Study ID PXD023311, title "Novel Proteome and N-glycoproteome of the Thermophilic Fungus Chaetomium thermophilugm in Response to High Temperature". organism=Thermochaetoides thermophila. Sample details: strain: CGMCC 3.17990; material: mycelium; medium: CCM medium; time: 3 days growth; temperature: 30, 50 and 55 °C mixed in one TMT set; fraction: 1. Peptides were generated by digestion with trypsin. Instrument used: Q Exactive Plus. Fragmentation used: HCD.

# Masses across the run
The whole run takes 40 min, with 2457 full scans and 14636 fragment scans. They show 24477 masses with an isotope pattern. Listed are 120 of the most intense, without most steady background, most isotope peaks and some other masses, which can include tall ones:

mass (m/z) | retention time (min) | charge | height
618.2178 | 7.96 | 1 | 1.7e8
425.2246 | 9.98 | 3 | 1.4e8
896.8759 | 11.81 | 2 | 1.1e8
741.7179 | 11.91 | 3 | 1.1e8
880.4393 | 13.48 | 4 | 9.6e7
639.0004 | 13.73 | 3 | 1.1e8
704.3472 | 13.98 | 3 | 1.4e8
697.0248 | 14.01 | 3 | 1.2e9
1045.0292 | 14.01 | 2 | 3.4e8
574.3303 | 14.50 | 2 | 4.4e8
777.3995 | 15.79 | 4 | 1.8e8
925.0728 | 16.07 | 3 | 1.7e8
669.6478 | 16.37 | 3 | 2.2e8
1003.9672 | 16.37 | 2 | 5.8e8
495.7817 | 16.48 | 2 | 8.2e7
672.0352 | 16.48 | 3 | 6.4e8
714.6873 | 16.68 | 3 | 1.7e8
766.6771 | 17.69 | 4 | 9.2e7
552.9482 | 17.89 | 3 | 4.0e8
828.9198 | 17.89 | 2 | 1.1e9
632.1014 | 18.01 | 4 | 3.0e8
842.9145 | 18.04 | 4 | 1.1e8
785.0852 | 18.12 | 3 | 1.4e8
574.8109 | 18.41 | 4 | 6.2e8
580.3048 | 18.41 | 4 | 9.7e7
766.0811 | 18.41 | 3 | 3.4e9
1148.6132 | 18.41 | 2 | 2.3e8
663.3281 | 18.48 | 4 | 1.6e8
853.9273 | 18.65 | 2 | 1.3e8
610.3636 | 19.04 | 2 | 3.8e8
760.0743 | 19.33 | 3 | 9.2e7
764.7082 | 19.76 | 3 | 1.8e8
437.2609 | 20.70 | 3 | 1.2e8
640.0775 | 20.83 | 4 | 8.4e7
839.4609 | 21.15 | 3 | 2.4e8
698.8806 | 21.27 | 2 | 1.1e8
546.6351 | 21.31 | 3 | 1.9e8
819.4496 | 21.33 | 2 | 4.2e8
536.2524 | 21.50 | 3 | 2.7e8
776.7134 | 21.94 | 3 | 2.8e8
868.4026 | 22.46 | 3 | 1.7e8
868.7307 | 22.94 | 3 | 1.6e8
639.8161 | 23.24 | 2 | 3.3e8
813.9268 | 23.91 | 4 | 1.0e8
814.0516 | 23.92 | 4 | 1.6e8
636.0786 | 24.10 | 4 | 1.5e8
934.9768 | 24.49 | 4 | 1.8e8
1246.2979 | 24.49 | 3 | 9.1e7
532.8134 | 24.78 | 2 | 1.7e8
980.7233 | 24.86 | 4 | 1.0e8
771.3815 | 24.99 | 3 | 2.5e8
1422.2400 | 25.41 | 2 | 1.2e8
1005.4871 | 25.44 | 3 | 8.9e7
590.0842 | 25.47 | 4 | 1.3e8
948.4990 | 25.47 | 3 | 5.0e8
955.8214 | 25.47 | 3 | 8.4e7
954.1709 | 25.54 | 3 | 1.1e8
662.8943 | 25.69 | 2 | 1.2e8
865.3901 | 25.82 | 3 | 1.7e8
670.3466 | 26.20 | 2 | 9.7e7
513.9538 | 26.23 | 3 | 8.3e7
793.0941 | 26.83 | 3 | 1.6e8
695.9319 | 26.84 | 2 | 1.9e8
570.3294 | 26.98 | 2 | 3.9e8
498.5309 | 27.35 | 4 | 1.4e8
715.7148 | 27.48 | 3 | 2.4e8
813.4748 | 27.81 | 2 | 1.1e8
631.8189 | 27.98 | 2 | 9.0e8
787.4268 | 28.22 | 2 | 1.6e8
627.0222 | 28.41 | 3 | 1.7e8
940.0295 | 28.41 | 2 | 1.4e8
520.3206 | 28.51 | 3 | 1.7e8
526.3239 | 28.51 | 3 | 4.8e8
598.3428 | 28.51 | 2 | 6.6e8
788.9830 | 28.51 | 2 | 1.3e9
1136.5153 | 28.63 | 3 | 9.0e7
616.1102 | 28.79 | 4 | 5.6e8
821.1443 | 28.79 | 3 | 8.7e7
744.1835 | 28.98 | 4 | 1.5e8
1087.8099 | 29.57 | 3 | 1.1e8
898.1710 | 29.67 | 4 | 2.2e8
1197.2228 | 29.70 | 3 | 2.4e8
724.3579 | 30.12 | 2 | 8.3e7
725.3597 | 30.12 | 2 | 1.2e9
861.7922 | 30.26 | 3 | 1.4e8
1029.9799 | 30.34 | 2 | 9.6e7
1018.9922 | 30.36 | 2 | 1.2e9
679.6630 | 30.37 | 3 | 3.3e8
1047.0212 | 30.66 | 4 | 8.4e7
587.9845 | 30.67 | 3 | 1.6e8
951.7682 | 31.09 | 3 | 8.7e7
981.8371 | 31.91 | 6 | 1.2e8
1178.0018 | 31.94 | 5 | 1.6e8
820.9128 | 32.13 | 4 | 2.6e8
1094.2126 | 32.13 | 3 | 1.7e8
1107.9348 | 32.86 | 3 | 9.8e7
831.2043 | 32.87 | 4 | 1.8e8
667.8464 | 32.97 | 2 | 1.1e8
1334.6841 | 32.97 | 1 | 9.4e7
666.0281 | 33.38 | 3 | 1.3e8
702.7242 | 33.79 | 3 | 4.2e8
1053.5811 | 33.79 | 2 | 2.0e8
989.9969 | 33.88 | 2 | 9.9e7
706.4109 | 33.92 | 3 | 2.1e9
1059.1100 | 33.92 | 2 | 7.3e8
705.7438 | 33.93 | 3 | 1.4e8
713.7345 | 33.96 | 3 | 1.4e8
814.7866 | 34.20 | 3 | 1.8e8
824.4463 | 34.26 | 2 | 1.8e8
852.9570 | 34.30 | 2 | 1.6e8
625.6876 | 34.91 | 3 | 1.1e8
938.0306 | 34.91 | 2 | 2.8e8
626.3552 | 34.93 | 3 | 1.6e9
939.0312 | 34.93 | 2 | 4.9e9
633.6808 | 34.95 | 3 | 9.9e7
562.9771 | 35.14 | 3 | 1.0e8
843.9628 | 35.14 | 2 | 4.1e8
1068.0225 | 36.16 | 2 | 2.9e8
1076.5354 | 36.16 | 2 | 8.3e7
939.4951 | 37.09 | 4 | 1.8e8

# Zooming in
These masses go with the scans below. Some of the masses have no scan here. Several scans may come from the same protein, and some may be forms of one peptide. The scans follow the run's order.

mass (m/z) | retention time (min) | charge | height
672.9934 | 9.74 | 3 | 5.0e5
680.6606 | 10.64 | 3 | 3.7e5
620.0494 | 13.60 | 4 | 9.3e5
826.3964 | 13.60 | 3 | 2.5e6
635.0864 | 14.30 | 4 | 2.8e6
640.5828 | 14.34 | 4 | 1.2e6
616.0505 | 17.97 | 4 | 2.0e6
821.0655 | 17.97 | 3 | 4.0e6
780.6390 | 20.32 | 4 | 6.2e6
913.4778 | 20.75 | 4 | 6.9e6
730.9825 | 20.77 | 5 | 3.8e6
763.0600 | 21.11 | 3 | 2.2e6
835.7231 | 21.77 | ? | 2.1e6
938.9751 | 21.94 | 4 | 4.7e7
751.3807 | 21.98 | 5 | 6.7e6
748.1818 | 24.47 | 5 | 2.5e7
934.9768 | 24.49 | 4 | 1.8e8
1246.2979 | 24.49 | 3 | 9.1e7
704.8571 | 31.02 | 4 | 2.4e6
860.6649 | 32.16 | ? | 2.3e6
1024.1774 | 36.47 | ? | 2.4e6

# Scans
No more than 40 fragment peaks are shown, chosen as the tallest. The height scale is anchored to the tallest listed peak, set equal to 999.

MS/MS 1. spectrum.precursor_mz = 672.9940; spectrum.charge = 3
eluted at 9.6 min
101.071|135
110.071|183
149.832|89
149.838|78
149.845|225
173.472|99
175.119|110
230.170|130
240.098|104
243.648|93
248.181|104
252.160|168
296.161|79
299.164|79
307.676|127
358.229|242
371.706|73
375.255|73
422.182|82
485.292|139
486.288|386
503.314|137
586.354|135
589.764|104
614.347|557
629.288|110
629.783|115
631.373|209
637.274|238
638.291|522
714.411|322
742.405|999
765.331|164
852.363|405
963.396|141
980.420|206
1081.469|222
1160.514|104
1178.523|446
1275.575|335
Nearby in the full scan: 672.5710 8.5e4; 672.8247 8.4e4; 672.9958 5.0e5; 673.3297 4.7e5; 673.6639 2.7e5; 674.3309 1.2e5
Peptide candidates:
- [TMT6plex]-QQQQPPTQSQSQSC[Carbamidomethyl]R 0.99
From: FAR1 domain-containing protein (CTHT_0045410, G0S9D1, Chaetomium thermophilum)
Annotated peaks:
101.07,imm Q
175.12,y1
230.17,tag ion
296.16,internal PPT
358.23,b1
422.18,y3
486.29,b2
586.35,a3
589.76,y10++
614.35,b3
629.29,y11-H2O++
629.78,y11-NH3++
637.27,y5
638.29,y11++
714.41,a4
742.41,b4
765.33,y6
852.36,y7
963.40,y8-NH3
980.42,y8
1081.47,y9
1160.51,y10-H2O
1178.52,y10
1275.58,y11

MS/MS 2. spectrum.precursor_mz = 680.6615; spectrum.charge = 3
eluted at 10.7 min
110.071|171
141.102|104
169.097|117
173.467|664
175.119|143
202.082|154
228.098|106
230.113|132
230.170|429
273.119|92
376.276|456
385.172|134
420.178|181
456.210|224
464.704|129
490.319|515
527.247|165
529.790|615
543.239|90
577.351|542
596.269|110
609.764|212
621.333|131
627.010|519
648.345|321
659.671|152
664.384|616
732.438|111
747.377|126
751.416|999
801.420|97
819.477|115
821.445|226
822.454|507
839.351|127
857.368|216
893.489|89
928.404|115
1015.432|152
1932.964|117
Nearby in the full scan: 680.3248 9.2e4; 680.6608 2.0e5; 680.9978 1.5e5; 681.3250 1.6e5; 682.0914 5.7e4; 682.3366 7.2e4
Peptide candidates:
- APSEAASSSSASNAASSSNK[TMT6plex] 0.99
From: Uncharacterized protein (CTHT_0067160, G0SGQ2, Chaetomium thermophilum)
Annotated peaks:
141.10,a2
169.10,b2
202.08,internal SN
230.11,internal AAS
230.17,tag ion
273.12,internal ASN
376.28,y1
385.17,b4
456.21,b5
490.32,y2
527.25,b6
543.24,internal PSEAAS
577.35,y3
596.27,b7-H2O
664.38,y4
751.42,y5
822.45,y6
857.37,b10-H2O
893.49,y7
928.40,b11-H2O
1015.43,b12-H2O

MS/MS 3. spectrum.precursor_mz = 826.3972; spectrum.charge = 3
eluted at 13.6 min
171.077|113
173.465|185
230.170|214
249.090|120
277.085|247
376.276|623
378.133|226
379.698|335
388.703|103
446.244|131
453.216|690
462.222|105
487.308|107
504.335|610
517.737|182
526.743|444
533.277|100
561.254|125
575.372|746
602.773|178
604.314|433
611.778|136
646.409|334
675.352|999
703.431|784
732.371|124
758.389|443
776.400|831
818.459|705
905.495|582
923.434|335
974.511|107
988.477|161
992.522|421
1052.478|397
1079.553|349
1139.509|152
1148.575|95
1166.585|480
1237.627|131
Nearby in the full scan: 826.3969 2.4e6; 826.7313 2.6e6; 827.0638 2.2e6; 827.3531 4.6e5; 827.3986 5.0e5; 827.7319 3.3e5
Peptide candidates:
- [TMT6plex]-TDSAATM[Oxidation]ESTASSSSN[Deamidated]GAAQK[TMT6plex] 0.99
From: Deoxyuridine 5'-triphosphate nucleotidohydrolase (CTHT_0061030, G0SF72, Chaetomium thermophilum)
Annotated peaks:
230.17,tag ion
249.09,internal TM[Oxidation]
277.09,internal M[Oxidation]E
376.28,y1
378.13,internal TM[Oxidation]E
446.24,b2
487.31,y2-NH3
504.34,y2
533.28,b3
575.37,y3
604.31,b4
646.41,y4
675.35,b5
703.43,y5
758.39,b6-H2O
776.40,b6
818.46,y6
905.50,y7
923.43,b7
974.51,y8-H2O
988.48,b8-CH4SO
992.52,y8
1052.48,b8
1079.55,y9
1139.51,b9
1148.58,y10-H2O
1166.59,y10
1237.63,y11

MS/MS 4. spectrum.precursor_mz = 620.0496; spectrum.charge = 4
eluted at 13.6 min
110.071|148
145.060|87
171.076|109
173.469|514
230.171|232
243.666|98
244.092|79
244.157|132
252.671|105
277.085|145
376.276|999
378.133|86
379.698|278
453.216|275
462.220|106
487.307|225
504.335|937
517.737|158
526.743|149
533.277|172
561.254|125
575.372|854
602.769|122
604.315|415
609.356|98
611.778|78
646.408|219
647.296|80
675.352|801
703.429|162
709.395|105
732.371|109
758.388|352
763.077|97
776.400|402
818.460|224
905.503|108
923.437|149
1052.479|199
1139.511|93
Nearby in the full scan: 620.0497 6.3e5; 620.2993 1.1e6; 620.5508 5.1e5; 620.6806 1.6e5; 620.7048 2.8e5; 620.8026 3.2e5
Same neutral mass as scan 3, at another charge and at about the same time. The peaks in common include that scan's b8, b9, y1, y2, y3, y4, y5 and y6.
Peptide candidates:
- [TMT6plex]-TDSAATM[Oxidation]ESTASSSSN[Deamidated]GAAQK[TMT6plex] 0.98
From: Deoxyuridine 5'-triphosphate nucleotidohydrolase (CTHT_0061030, G0SF72, Chaetomium thermophilum)
Annotated peaks:
230.17,tag ion
244.09,internal N[Deamidated]GA
244.16,y2-NH3++
252.67,y2++
277.09,internal M[Oxidation]E
376.28,y1
378.13,internal TM[Oxidation]E
487.31,y2-NH3
504.34,y2
533.28,b3
575.37,y3
604.32,b4
646.41,y4
675.35,b5
703.43,y5
758.39,b6-H2O
776.40,b6
818.46,y6
923.44,b7
1052.48,b8
1139.51,b9

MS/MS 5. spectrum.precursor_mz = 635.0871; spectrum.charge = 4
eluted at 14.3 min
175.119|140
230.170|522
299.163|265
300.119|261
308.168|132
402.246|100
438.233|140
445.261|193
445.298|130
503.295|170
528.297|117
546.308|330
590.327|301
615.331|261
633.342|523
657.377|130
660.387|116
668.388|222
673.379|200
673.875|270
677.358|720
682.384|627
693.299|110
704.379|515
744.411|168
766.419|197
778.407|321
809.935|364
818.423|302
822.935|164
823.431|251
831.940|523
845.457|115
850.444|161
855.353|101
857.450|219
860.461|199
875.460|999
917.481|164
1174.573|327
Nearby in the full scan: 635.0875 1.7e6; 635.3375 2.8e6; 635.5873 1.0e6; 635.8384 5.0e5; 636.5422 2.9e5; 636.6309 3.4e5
Peptide candidates:
- [TMT6plex]-TNTSANTSK[TMT6plex]PSDPTSSTINR 0.99
From: Copper-exporting ATPase-like protein (CTHT_0043360, G0S8T9, Chaetomium thermophilum)
Annotated peaks:
175.12,y1
230.17,tag ion
300.12,internal PSD
402.25,y3
438.23,y8++
445.26,b2
445.30,internal SK[TMT6plex]
503.30,y4
528.30,b3-H2O
546.31,b3
590.33,y5
615.33,b4-H2O
633.34,b4
657.38,internal K[TMT6plex]PSD
660.39,internal NTSK[TMT6plex]
673.38,b9-H2O++
673.88,b9-NH3++
677.36,y6
682.38,b9++
704.38,b5
766.42,y12++
778.41,y7
809.94,y13++
818.42,b6
822.94,b12-H2O++
823.43,b12-NH3++
831.94,b12++
857.45,y8-H2O
860.46,y14++
875.46,y8
917.48,y15++
1174.57,y11

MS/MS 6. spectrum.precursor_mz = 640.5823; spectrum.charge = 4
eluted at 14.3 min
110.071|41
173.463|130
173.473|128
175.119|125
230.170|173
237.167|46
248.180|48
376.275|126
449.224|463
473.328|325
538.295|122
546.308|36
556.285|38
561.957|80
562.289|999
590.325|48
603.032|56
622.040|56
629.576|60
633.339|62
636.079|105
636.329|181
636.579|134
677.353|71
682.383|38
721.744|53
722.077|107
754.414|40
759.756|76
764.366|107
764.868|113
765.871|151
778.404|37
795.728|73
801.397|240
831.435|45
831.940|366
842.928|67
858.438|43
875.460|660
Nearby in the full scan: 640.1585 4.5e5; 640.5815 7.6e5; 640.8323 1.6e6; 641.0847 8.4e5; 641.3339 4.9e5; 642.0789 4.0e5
Peptide candidates:
- [TMT6plex]-TNTSANTSK[TMT6plex]PSDPTSSTINR and a sodium ion in place of a proton (+21.982 Da), position not fixed by the fragments 0.40
- something unlisted 0.60
From: Copper-exporting ATPase-like protein (CTHT_0043360, G0S8T9, Chaetomium thermophilum), if the peptide is right
Annotated peaks:
175.12,y1
230.17,tag ion
546.31,b3
590.33,y5
633.34,b4
636.08,parent-H2O++++
636.33,parent-NH3++++
636.58,parent-NH3++++ M+1
677.35,y6
682.38,b9++
778.40,y7
801.40,b6-NH3
842.93,b12++
858.44,y8-NH3
875.46,y8

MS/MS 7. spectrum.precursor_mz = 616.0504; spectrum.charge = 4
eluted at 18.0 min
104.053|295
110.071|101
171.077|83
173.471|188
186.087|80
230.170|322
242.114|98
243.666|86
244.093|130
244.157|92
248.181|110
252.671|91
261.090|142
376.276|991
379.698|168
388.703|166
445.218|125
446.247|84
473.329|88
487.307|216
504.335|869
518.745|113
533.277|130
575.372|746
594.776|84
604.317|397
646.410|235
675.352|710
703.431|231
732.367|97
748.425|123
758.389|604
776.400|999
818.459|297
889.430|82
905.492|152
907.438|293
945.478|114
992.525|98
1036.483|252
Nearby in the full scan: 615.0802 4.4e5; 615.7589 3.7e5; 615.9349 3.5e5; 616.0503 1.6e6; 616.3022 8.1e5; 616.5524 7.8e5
Compared with scan 4, this peptide measures about 16.00 Da lighter. Recurring here: that scan's b6, y1, y2, y2++, y3, y4, y5 and y6. Moved by the same mass: that scan's b7 to 907.44, b8 to 1036.48.
Peptide candidates:
- [TMT6plex]-TDSAATMESTASSSSN[Deamidated]GAAQK[TMT6plex] 0.99
From: Deoxyuridine 5'-triphosphate nucleotidohydrolase (CTHT_0061030, G0SF72, Chaetomium thermophilum)
Annotated peaks:
104.05,imm M
230.17,tag ion
244.09,internal N[Deamidated]GA
244.16,y2-NH3++
252.67,y2++
261.09,internal ME
376.28,y1
446.25,b2
487.31,y2-NH3
504.34,y2
533.28,b3
575.37,y3
604.32,b4
646.41,y4
675.35,b5
703.43,y5
758.39,b6-H2O
776.40,b6
818.46,y6
889.43,b7-H2O
905.49,y7
907.44,b7
992.53,y8
1036.48,b8

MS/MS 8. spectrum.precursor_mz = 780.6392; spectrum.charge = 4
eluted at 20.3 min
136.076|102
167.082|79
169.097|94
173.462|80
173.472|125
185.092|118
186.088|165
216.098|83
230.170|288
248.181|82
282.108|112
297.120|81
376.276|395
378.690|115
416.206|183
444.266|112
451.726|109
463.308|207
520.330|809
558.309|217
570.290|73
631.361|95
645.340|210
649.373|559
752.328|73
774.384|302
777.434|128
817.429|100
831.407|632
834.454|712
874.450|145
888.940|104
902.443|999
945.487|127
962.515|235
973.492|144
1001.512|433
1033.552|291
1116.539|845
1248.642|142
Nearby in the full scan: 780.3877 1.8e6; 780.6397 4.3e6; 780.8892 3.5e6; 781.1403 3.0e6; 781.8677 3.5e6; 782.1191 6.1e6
Peptide candidates:
- [TMT6plex]-DVNSEGAVDPSLSGQGQSQAQGQEGSK[TMT6plex] picked at isotope +1 0.95
From: Uncharacterized protein (CTHT_0050820, G0SD50, Chaetomium thermophilum)
Annotated peaks:
167.08,internal PS-H2O
185.09,internal PS
186.09,internal GQ
216.10,internal QS
230.17,tag ion
376.28,y1
444.27,b2
463.31,y2
520.33,y3
558.31,b3
570.29,internal PSLSGQ
631.36,y4-H2O
645.34,b4
649.37,y4
774.38,b5
777.43,y5
817.43,y6-NH3
831.41,b6
834.45,y6
874.45,a7
902.44,b7
945.49,y7-NH3
962.52,y7
1001.51,b8
1033.55,y8
1116.54,b9
1248.64,y10

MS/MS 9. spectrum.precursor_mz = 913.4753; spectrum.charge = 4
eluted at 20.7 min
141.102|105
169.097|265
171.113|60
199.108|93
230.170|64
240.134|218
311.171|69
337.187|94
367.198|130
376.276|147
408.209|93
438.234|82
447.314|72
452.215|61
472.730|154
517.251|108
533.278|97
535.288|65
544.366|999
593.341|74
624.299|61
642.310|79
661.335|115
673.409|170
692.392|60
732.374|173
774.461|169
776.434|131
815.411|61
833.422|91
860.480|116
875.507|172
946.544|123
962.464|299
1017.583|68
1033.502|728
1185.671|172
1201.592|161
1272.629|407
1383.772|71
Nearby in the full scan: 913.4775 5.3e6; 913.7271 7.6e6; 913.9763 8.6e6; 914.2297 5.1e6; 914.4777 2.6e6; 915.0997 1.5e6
Peptide candidates:
- [TMT6plex]-STDGAATEAPAAPTSTTATPAPAPTPAAATTEPAK[TMT6plex] 0.99
From: PH domain-containing protein (CTHT_0043960, G0S8Z2, Chaetomium thermophilum)
Annotated peaks:
141.10,internal AP-CO
169.10,internal AP
171.11,internal PT-CO
199.11,internal PT
230.17,tag ion
240.13,internal APA
311.17,internal APAA
337.19,internal PAAP
367.20,internal TPAP
376.28,y1
438.23,internal PAAPT
447.31,y2
533.28,b3
535.29,internal PAPAPT
544.37,y3
593.34,y10++
661.34,b5
673.41,y4
692.39,y12++
732.37,b6
774.46,y5
776.43,y14++
815.41,b7-H2O
833.42,b7
860.48,y16++
875.51,y6
946.54,y7
962.46,b8
1017.58,y8
1033.50,b9
1185.67,y10
1201.59,b11
1272.63,b12
1383.77,y12

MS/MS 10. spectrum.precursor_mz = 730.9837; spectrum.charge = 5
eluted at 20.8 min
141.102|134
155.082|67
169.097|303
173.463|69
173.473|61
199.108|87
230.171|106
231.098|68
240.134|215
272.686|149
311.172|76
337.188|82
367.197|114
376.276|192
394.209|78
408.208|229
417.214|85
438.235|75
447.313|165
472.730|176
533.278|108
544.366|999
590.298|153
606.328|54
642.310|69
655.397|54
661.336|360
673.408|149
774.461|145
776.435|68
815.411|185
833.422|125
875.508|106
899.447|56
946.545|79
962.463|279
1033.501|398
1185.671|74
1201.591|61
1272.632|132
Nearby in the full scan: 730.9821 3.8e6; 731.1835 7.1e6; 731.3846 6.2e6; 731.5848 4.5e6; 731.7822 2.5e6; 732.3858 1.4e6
Same neutral mass as scan 9, at another charge and at about the same time. The peaks in common include that scan's y2, y3, y4, y5, y6, y7, y10 and y14++.
Peptide candidates:
- [TMT6plex]-STDGAATEAPAAPTSTTATPAPAPTPAAATTEPAK[TMT6plex] 0.99
From: PH domain-containing protein (CTHT_0043960, G0S8Z2, Chaetomium thermophilum)
Annotated peaks:
141.10,internal AP-CO
169.10,internal AP
199.11,internal PT
230.17,tag ion
231.10,internal TE
240.13,internal APA
272.69,y3++
311.17,internal APAA
337.19,internal PAAP
367.20,internal TPAP
376.28,y1
438.24,internal PAAPT
447.31,y2
533.28,b3
544.37,y3
590.30,b4
655.40,y4-H2O
661.34,b5
673.41,y4
774.46,y5
776.44,y14++
815.41,b7-H2O
833.42,b7
875.51,y6
946.55,y7
962.46,b8
1033.50,b9
1185.67,y10
1201.59,b11
1272.63,b12

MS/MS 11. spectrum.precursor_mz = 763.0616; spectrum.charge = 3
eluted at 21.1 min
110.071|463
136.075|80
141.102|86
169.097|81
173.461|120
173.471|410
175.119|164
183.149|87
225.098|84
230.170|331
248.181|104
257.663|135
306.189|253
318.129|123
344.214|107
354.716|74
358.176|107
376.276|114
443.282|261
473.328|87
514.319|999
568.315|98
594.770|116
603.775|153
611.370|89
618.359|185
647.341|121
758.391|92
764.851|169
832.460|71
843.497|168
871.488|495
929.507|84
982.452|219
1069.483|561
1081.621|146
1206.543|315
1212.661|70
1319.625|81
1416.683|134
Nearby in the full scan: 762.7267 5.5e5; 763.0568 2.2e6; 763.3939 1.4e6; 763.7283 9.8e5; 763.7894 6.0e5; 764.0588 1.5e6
Peptide candidates:
- [TMT6plex]-MASQPTETPVSPVSPTATTR 0.90
From: PH domain-containing protein (CTHT_0043960, G0S8Z2, Chaetomium thermophilum)
Annotated peaks:
175.12,y1
230.17,tag ion
647.34,b4
832.46,y8
929.51,y9
1212.66,y12

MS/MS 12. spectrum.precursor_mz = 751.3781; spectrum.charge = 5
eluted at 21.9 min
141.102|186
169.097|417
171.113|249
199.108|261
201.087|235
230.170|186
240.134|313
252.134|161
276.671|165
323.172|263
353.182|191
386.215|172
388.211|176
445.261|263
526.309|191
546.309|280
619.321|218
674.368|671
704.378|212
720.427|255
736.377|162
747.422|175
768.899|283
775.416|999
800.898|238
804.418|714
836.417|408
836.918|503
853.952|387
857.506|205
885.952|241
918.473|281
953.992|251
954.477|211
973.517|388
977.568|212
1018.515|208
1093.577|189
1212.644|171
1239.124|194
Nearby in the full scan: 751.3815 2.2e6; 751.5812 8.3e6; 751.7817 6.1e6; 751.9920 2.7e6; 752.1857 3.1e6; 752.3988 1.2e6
Peptide candidates:
- [TMT6plex]-SQTQTPTPAAPTATAEAEVAETGRPASAVM[Oxidation]QAPNR 0.90
From: NADH-ubiquinone oxidoreductase-like protein (CTHT_0026400, G0S6J1, Chaetomium thermophilum)
Annotated peaks:
230.17,tag ion
240.13,internal PAA
386.22,y3
445.26,b2
546.31,b3
674.37,b4
704.38,y14-CH4SO++
736.38,y14++
747.42,a5
768.90,y15-CH4SO++
775.42,b5
800.90,y15++
804.42,y16-CH4SO++
836.42,y16++
836.92,y16++ M+1
853.95,y17-CH4SO++
885.95,y17++
973.52,b7
1093.58,y11-CH4SO
1212.64,b10

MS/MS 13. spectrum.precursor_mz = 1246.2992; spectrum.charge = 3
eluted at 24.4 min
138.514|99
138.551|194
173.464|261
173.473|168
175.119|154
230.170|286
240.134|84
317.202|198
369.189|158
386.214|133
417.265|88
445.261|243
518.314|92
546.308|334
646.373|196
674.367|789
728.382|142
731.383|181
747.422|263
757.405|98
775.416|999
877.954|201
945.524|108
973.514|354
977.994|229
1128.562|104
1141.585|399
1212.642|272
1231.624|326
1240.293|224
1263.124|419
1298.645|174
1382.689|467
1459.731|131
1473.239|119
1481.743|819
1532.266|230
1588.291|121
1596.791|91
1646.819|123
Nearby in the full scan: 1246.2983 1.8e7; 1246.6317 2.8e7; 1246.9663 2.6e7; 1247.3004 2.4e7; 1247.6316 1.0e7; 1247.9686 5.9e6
Compared with scan 12, the neutral mass is about 15.98 Da lighter. Recurring here: scan 12's b2, b3, b4, b5, b7, b10 and y3. Shifted by that mass, divided by the ion's charge: that scan's y14++ to 728.38, y17++ to 877.95.
Peptide candidates:
- [TMT6plex]-SQTQTPTPAAPTATAEAEVAETGRPASAVMQAPNR 0.90
From: NADH-ubiquinone oxidoreductase-like protein (CTHT_0026400, G0S6J1, Chaetomium thermophilum)
Annotated peaks:
175.12,y1
230.17,tag ion
240.13,internal PAA
317.20,b1
369.19,y3-NH3
386.21,y3
417.27,a2
445.26,b2
518.31,a3
546.31,b3
646.37,a4
674.37,b4
728.38,y14++
747.42,a5
757.41,b5-H2O
775.42,b5
877.95,y17++
945.52,a7
973.51,b7
977.99,y19++
1128.56,y22++
1212.64,b10
1240.29,parent-H2O+++
1263.12,y25++
1298.65,b24++
1382.69,b26++
1473.24,y30-NH3++
1481.74,y30++
1532.27,y31++
1646.82,y33++

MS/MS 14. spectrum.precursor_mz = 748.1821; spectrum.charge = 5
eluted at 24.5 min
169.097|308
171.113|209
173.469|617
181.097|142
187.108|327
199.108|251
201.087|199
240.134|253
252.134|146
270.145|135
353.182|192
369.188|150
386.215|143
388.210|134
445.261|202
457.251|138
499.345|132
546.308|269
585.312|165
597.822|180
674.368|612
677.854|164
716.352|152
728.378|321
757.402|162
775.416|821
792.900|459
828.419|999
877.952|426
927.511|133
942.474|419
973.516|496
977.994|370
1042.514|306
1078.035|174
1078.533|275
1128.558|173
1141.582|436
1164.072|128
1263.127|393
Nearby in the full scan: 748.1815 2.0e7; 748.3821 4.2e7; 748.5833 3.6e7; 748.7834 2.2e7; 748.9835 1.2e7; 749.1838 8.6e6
The same neutral mass as scan 13, in a different charge state and at about the same time. The peaks in common include scan 13's b5, b7, y3, y14++, y17++, y19++, y22++ and y25++.
Peptide candidates:
- [TMT6plex]-SQTQTPTPAAPTATAEAEVAETGRPASAVMQAPNR 0.99
From: NADH-ubiquinone oxidoreductase-like protein (CTHT_0026400, G0S6J1, Chaetomium thermophilum)
Annotated peaks:
169.10,internal PA
171.11,internal VA
181.10,internal TP-H2O
199.11,internal TP
201.09,internal AE
240.13,internal PAA
252.13,internal TPA-H2O
270.15,internal TPA
369.19,y3-NH3
386.22,y3
445.26,b2
457.25,y4
546.31,b3
585.31,y5
674.37,b4
677.85,y13++
716.35,y6
728.38,y14++
757.40,b5-H2O
775.42,b5
792.90,y15++
828.42,y16++
877.95,y17++
942.47,y18++
973.52,b7
977.99,y19++
1042.51,y20++
1078.04,y21++
1078.53,y21++ M+1
1128.56,y22++
1164.07,y23++
1263.13,y25++

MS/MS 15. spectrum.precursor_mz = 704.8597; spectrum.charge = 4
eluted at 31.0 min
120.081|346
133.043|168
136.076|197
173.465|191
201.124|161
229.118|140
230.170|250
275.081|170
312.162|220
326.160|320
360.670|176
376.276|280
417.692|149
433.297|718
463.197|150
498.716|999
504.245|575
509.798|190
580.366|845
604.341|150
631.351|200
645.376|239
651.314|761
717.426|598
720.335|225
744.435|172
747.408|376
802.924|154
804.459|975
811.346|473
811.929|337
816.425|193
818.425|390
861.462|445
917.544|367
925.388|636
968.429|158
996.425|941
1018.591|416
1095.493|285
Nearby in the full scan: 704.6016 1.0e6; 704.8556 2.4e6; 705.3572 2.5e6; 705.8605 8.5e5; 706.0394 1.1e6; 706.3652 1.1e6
Peptide candidates: no reliable match

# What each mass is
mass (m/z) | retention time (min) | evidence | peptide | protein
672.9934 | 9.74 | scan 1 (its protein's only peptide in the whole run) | [TMT6plex]-QQQQPPTQSQSQSC[Carbamidomethyl]R | FAR1 domain-containing protein (G0S9D1) (rests on one peptide)
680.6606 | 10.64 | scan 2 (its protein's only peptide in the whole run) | APSEAASSSSASNAASSSNK[TMT6plex] | Uncharacterized protein (G0SGQ2) (rests on one peptide)
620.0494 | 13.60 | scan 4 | [TMT6plex]-TDSAATM[Oxidation]ESTASSSSN[Deamidated]GAAQK[TMT6plex] | Deoxyuridine 5'-triphosphate nucleotidohydrolase (G0SF72)
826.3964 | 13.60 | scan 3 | [TMT6plex]-TDSAATM[Oxidation]ESTASSSSN[Deamidated]GAAQK[TMT6plex] | Deoxyuridine 5'-triphosphate nucleotidohydrolase (G0SF72)
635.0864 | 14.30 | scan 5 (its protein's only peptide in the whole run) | [TMT6plex]-TNTSANTSK[TMT6plex]PSDPTSSTINR | Copper-exporting ATPase-like protein (G0S8T9) (rests on one peptide)
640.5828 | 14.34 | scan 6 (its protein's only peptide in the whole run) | [TMT6plex]-TNTSANTSK[TMT6plex]PSDPTSSTINR with a sodium ion in place of a proton (+21.982 Da) (unlocalised) (only a guess) | Copper-exporting ATPase-like protein (G0S8T9), if the peptide is right (rests on one peptide)
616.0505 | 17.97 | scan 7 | [TMT6plex]-TDSAATMESTASSSSN[Deamidated]GAAQK[TMT6plex] | Deoxyuridine 5'-triphosphate nucleotidohydrolase (G0SF72)
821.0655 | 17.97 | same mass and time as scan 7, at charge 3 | [TMT6plex]-TDSAATMESTASSSSN[Deamidated]GAAQK[TMT6plex] | Deoxyuridine 5'-triphosphate nucleotidohydrolase (G0SF72)
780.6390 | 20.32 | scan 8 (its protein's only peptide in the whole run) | [TMT6plex]-DVNSEGAVDPSLSGQGQSQAQGQEGSK[TMT6plex] picked at isotope +1 | Uncharacterized protein (G0SD50) (rests on one peptide)
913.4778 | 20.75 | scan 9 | [TMT6plex]-STDGAATEAPAAPTSTTATPAPAPTPAAATTEPAK[TMT6plex] | PH domain-containing protein (G0S8Z2)
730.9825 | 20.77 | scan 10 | [TMT6plex]-STDGAATEAPAAPTSTTATPAPAPTPAAATTEPAK[TMT6plex] | PH domain-containing protein (G0S8Z2)
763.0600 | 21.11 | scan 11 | [TMT6plex]-MASQPTETPVSPVSPTATTR | PH domain-containing protein (G0S8Z2)
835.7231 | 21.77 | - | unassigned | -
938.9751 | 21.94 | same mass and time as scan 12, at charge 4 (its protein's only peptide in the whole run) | [TMT6plex]-SQTQTPTPAAPTATAEAEVAETGRPASAVM[Oxidation]QAPNR | NADH-ubiquinone oxidoreductase-like protein (G0S6J1) (rests on one peptide)
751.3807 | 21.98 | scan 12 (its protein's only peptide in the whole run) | [TMT6plex]-SQTQTPTPAAPTATAEAEVAETGRPASAVM[Oxidation]QAPNR | NADH-ubiquinone oxidoreductase-like protein (G0S6J1) (rests on one peptide)
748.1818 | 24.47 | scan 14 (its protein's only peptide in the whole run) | [TMT6plex]-SQTQTPTPAAPTATAEAEVAETGRPASAVMQAPNR | NADH-ubiquinone oxidoreductase-like protein (G0S6J1) (rests on one peptide)
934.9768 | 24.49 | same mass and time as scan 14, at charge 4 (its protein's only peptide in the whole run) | [TMT6plex]-SQTQTPTPAAPTATAEAEVAETGRPASAVMQAPNR | NADH-ubiquinone oxidoreductase-like protein (G0S6J1) (rests on one peptide)
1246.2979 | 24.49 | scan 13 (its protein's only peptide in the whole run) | [TMT6plex]-SQTQTPTPAAPTATAEAEVAETGRPASAVMQAPNR | NADH-ubiquinone oxidoreductase-like protein (G0S6J1) (rests on one peptide)
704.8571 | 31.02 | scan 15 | unassigned | -
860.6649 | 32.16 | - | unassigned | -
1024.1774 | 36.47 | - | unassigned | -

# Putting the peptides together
- Scans 9, 10 and 11: 2 peptides of PH domain-containing protein (CTHT_0043960, G0S8Z2, Chaetomium thermophilum). These scans cover residues 21-75 of its 550 residues.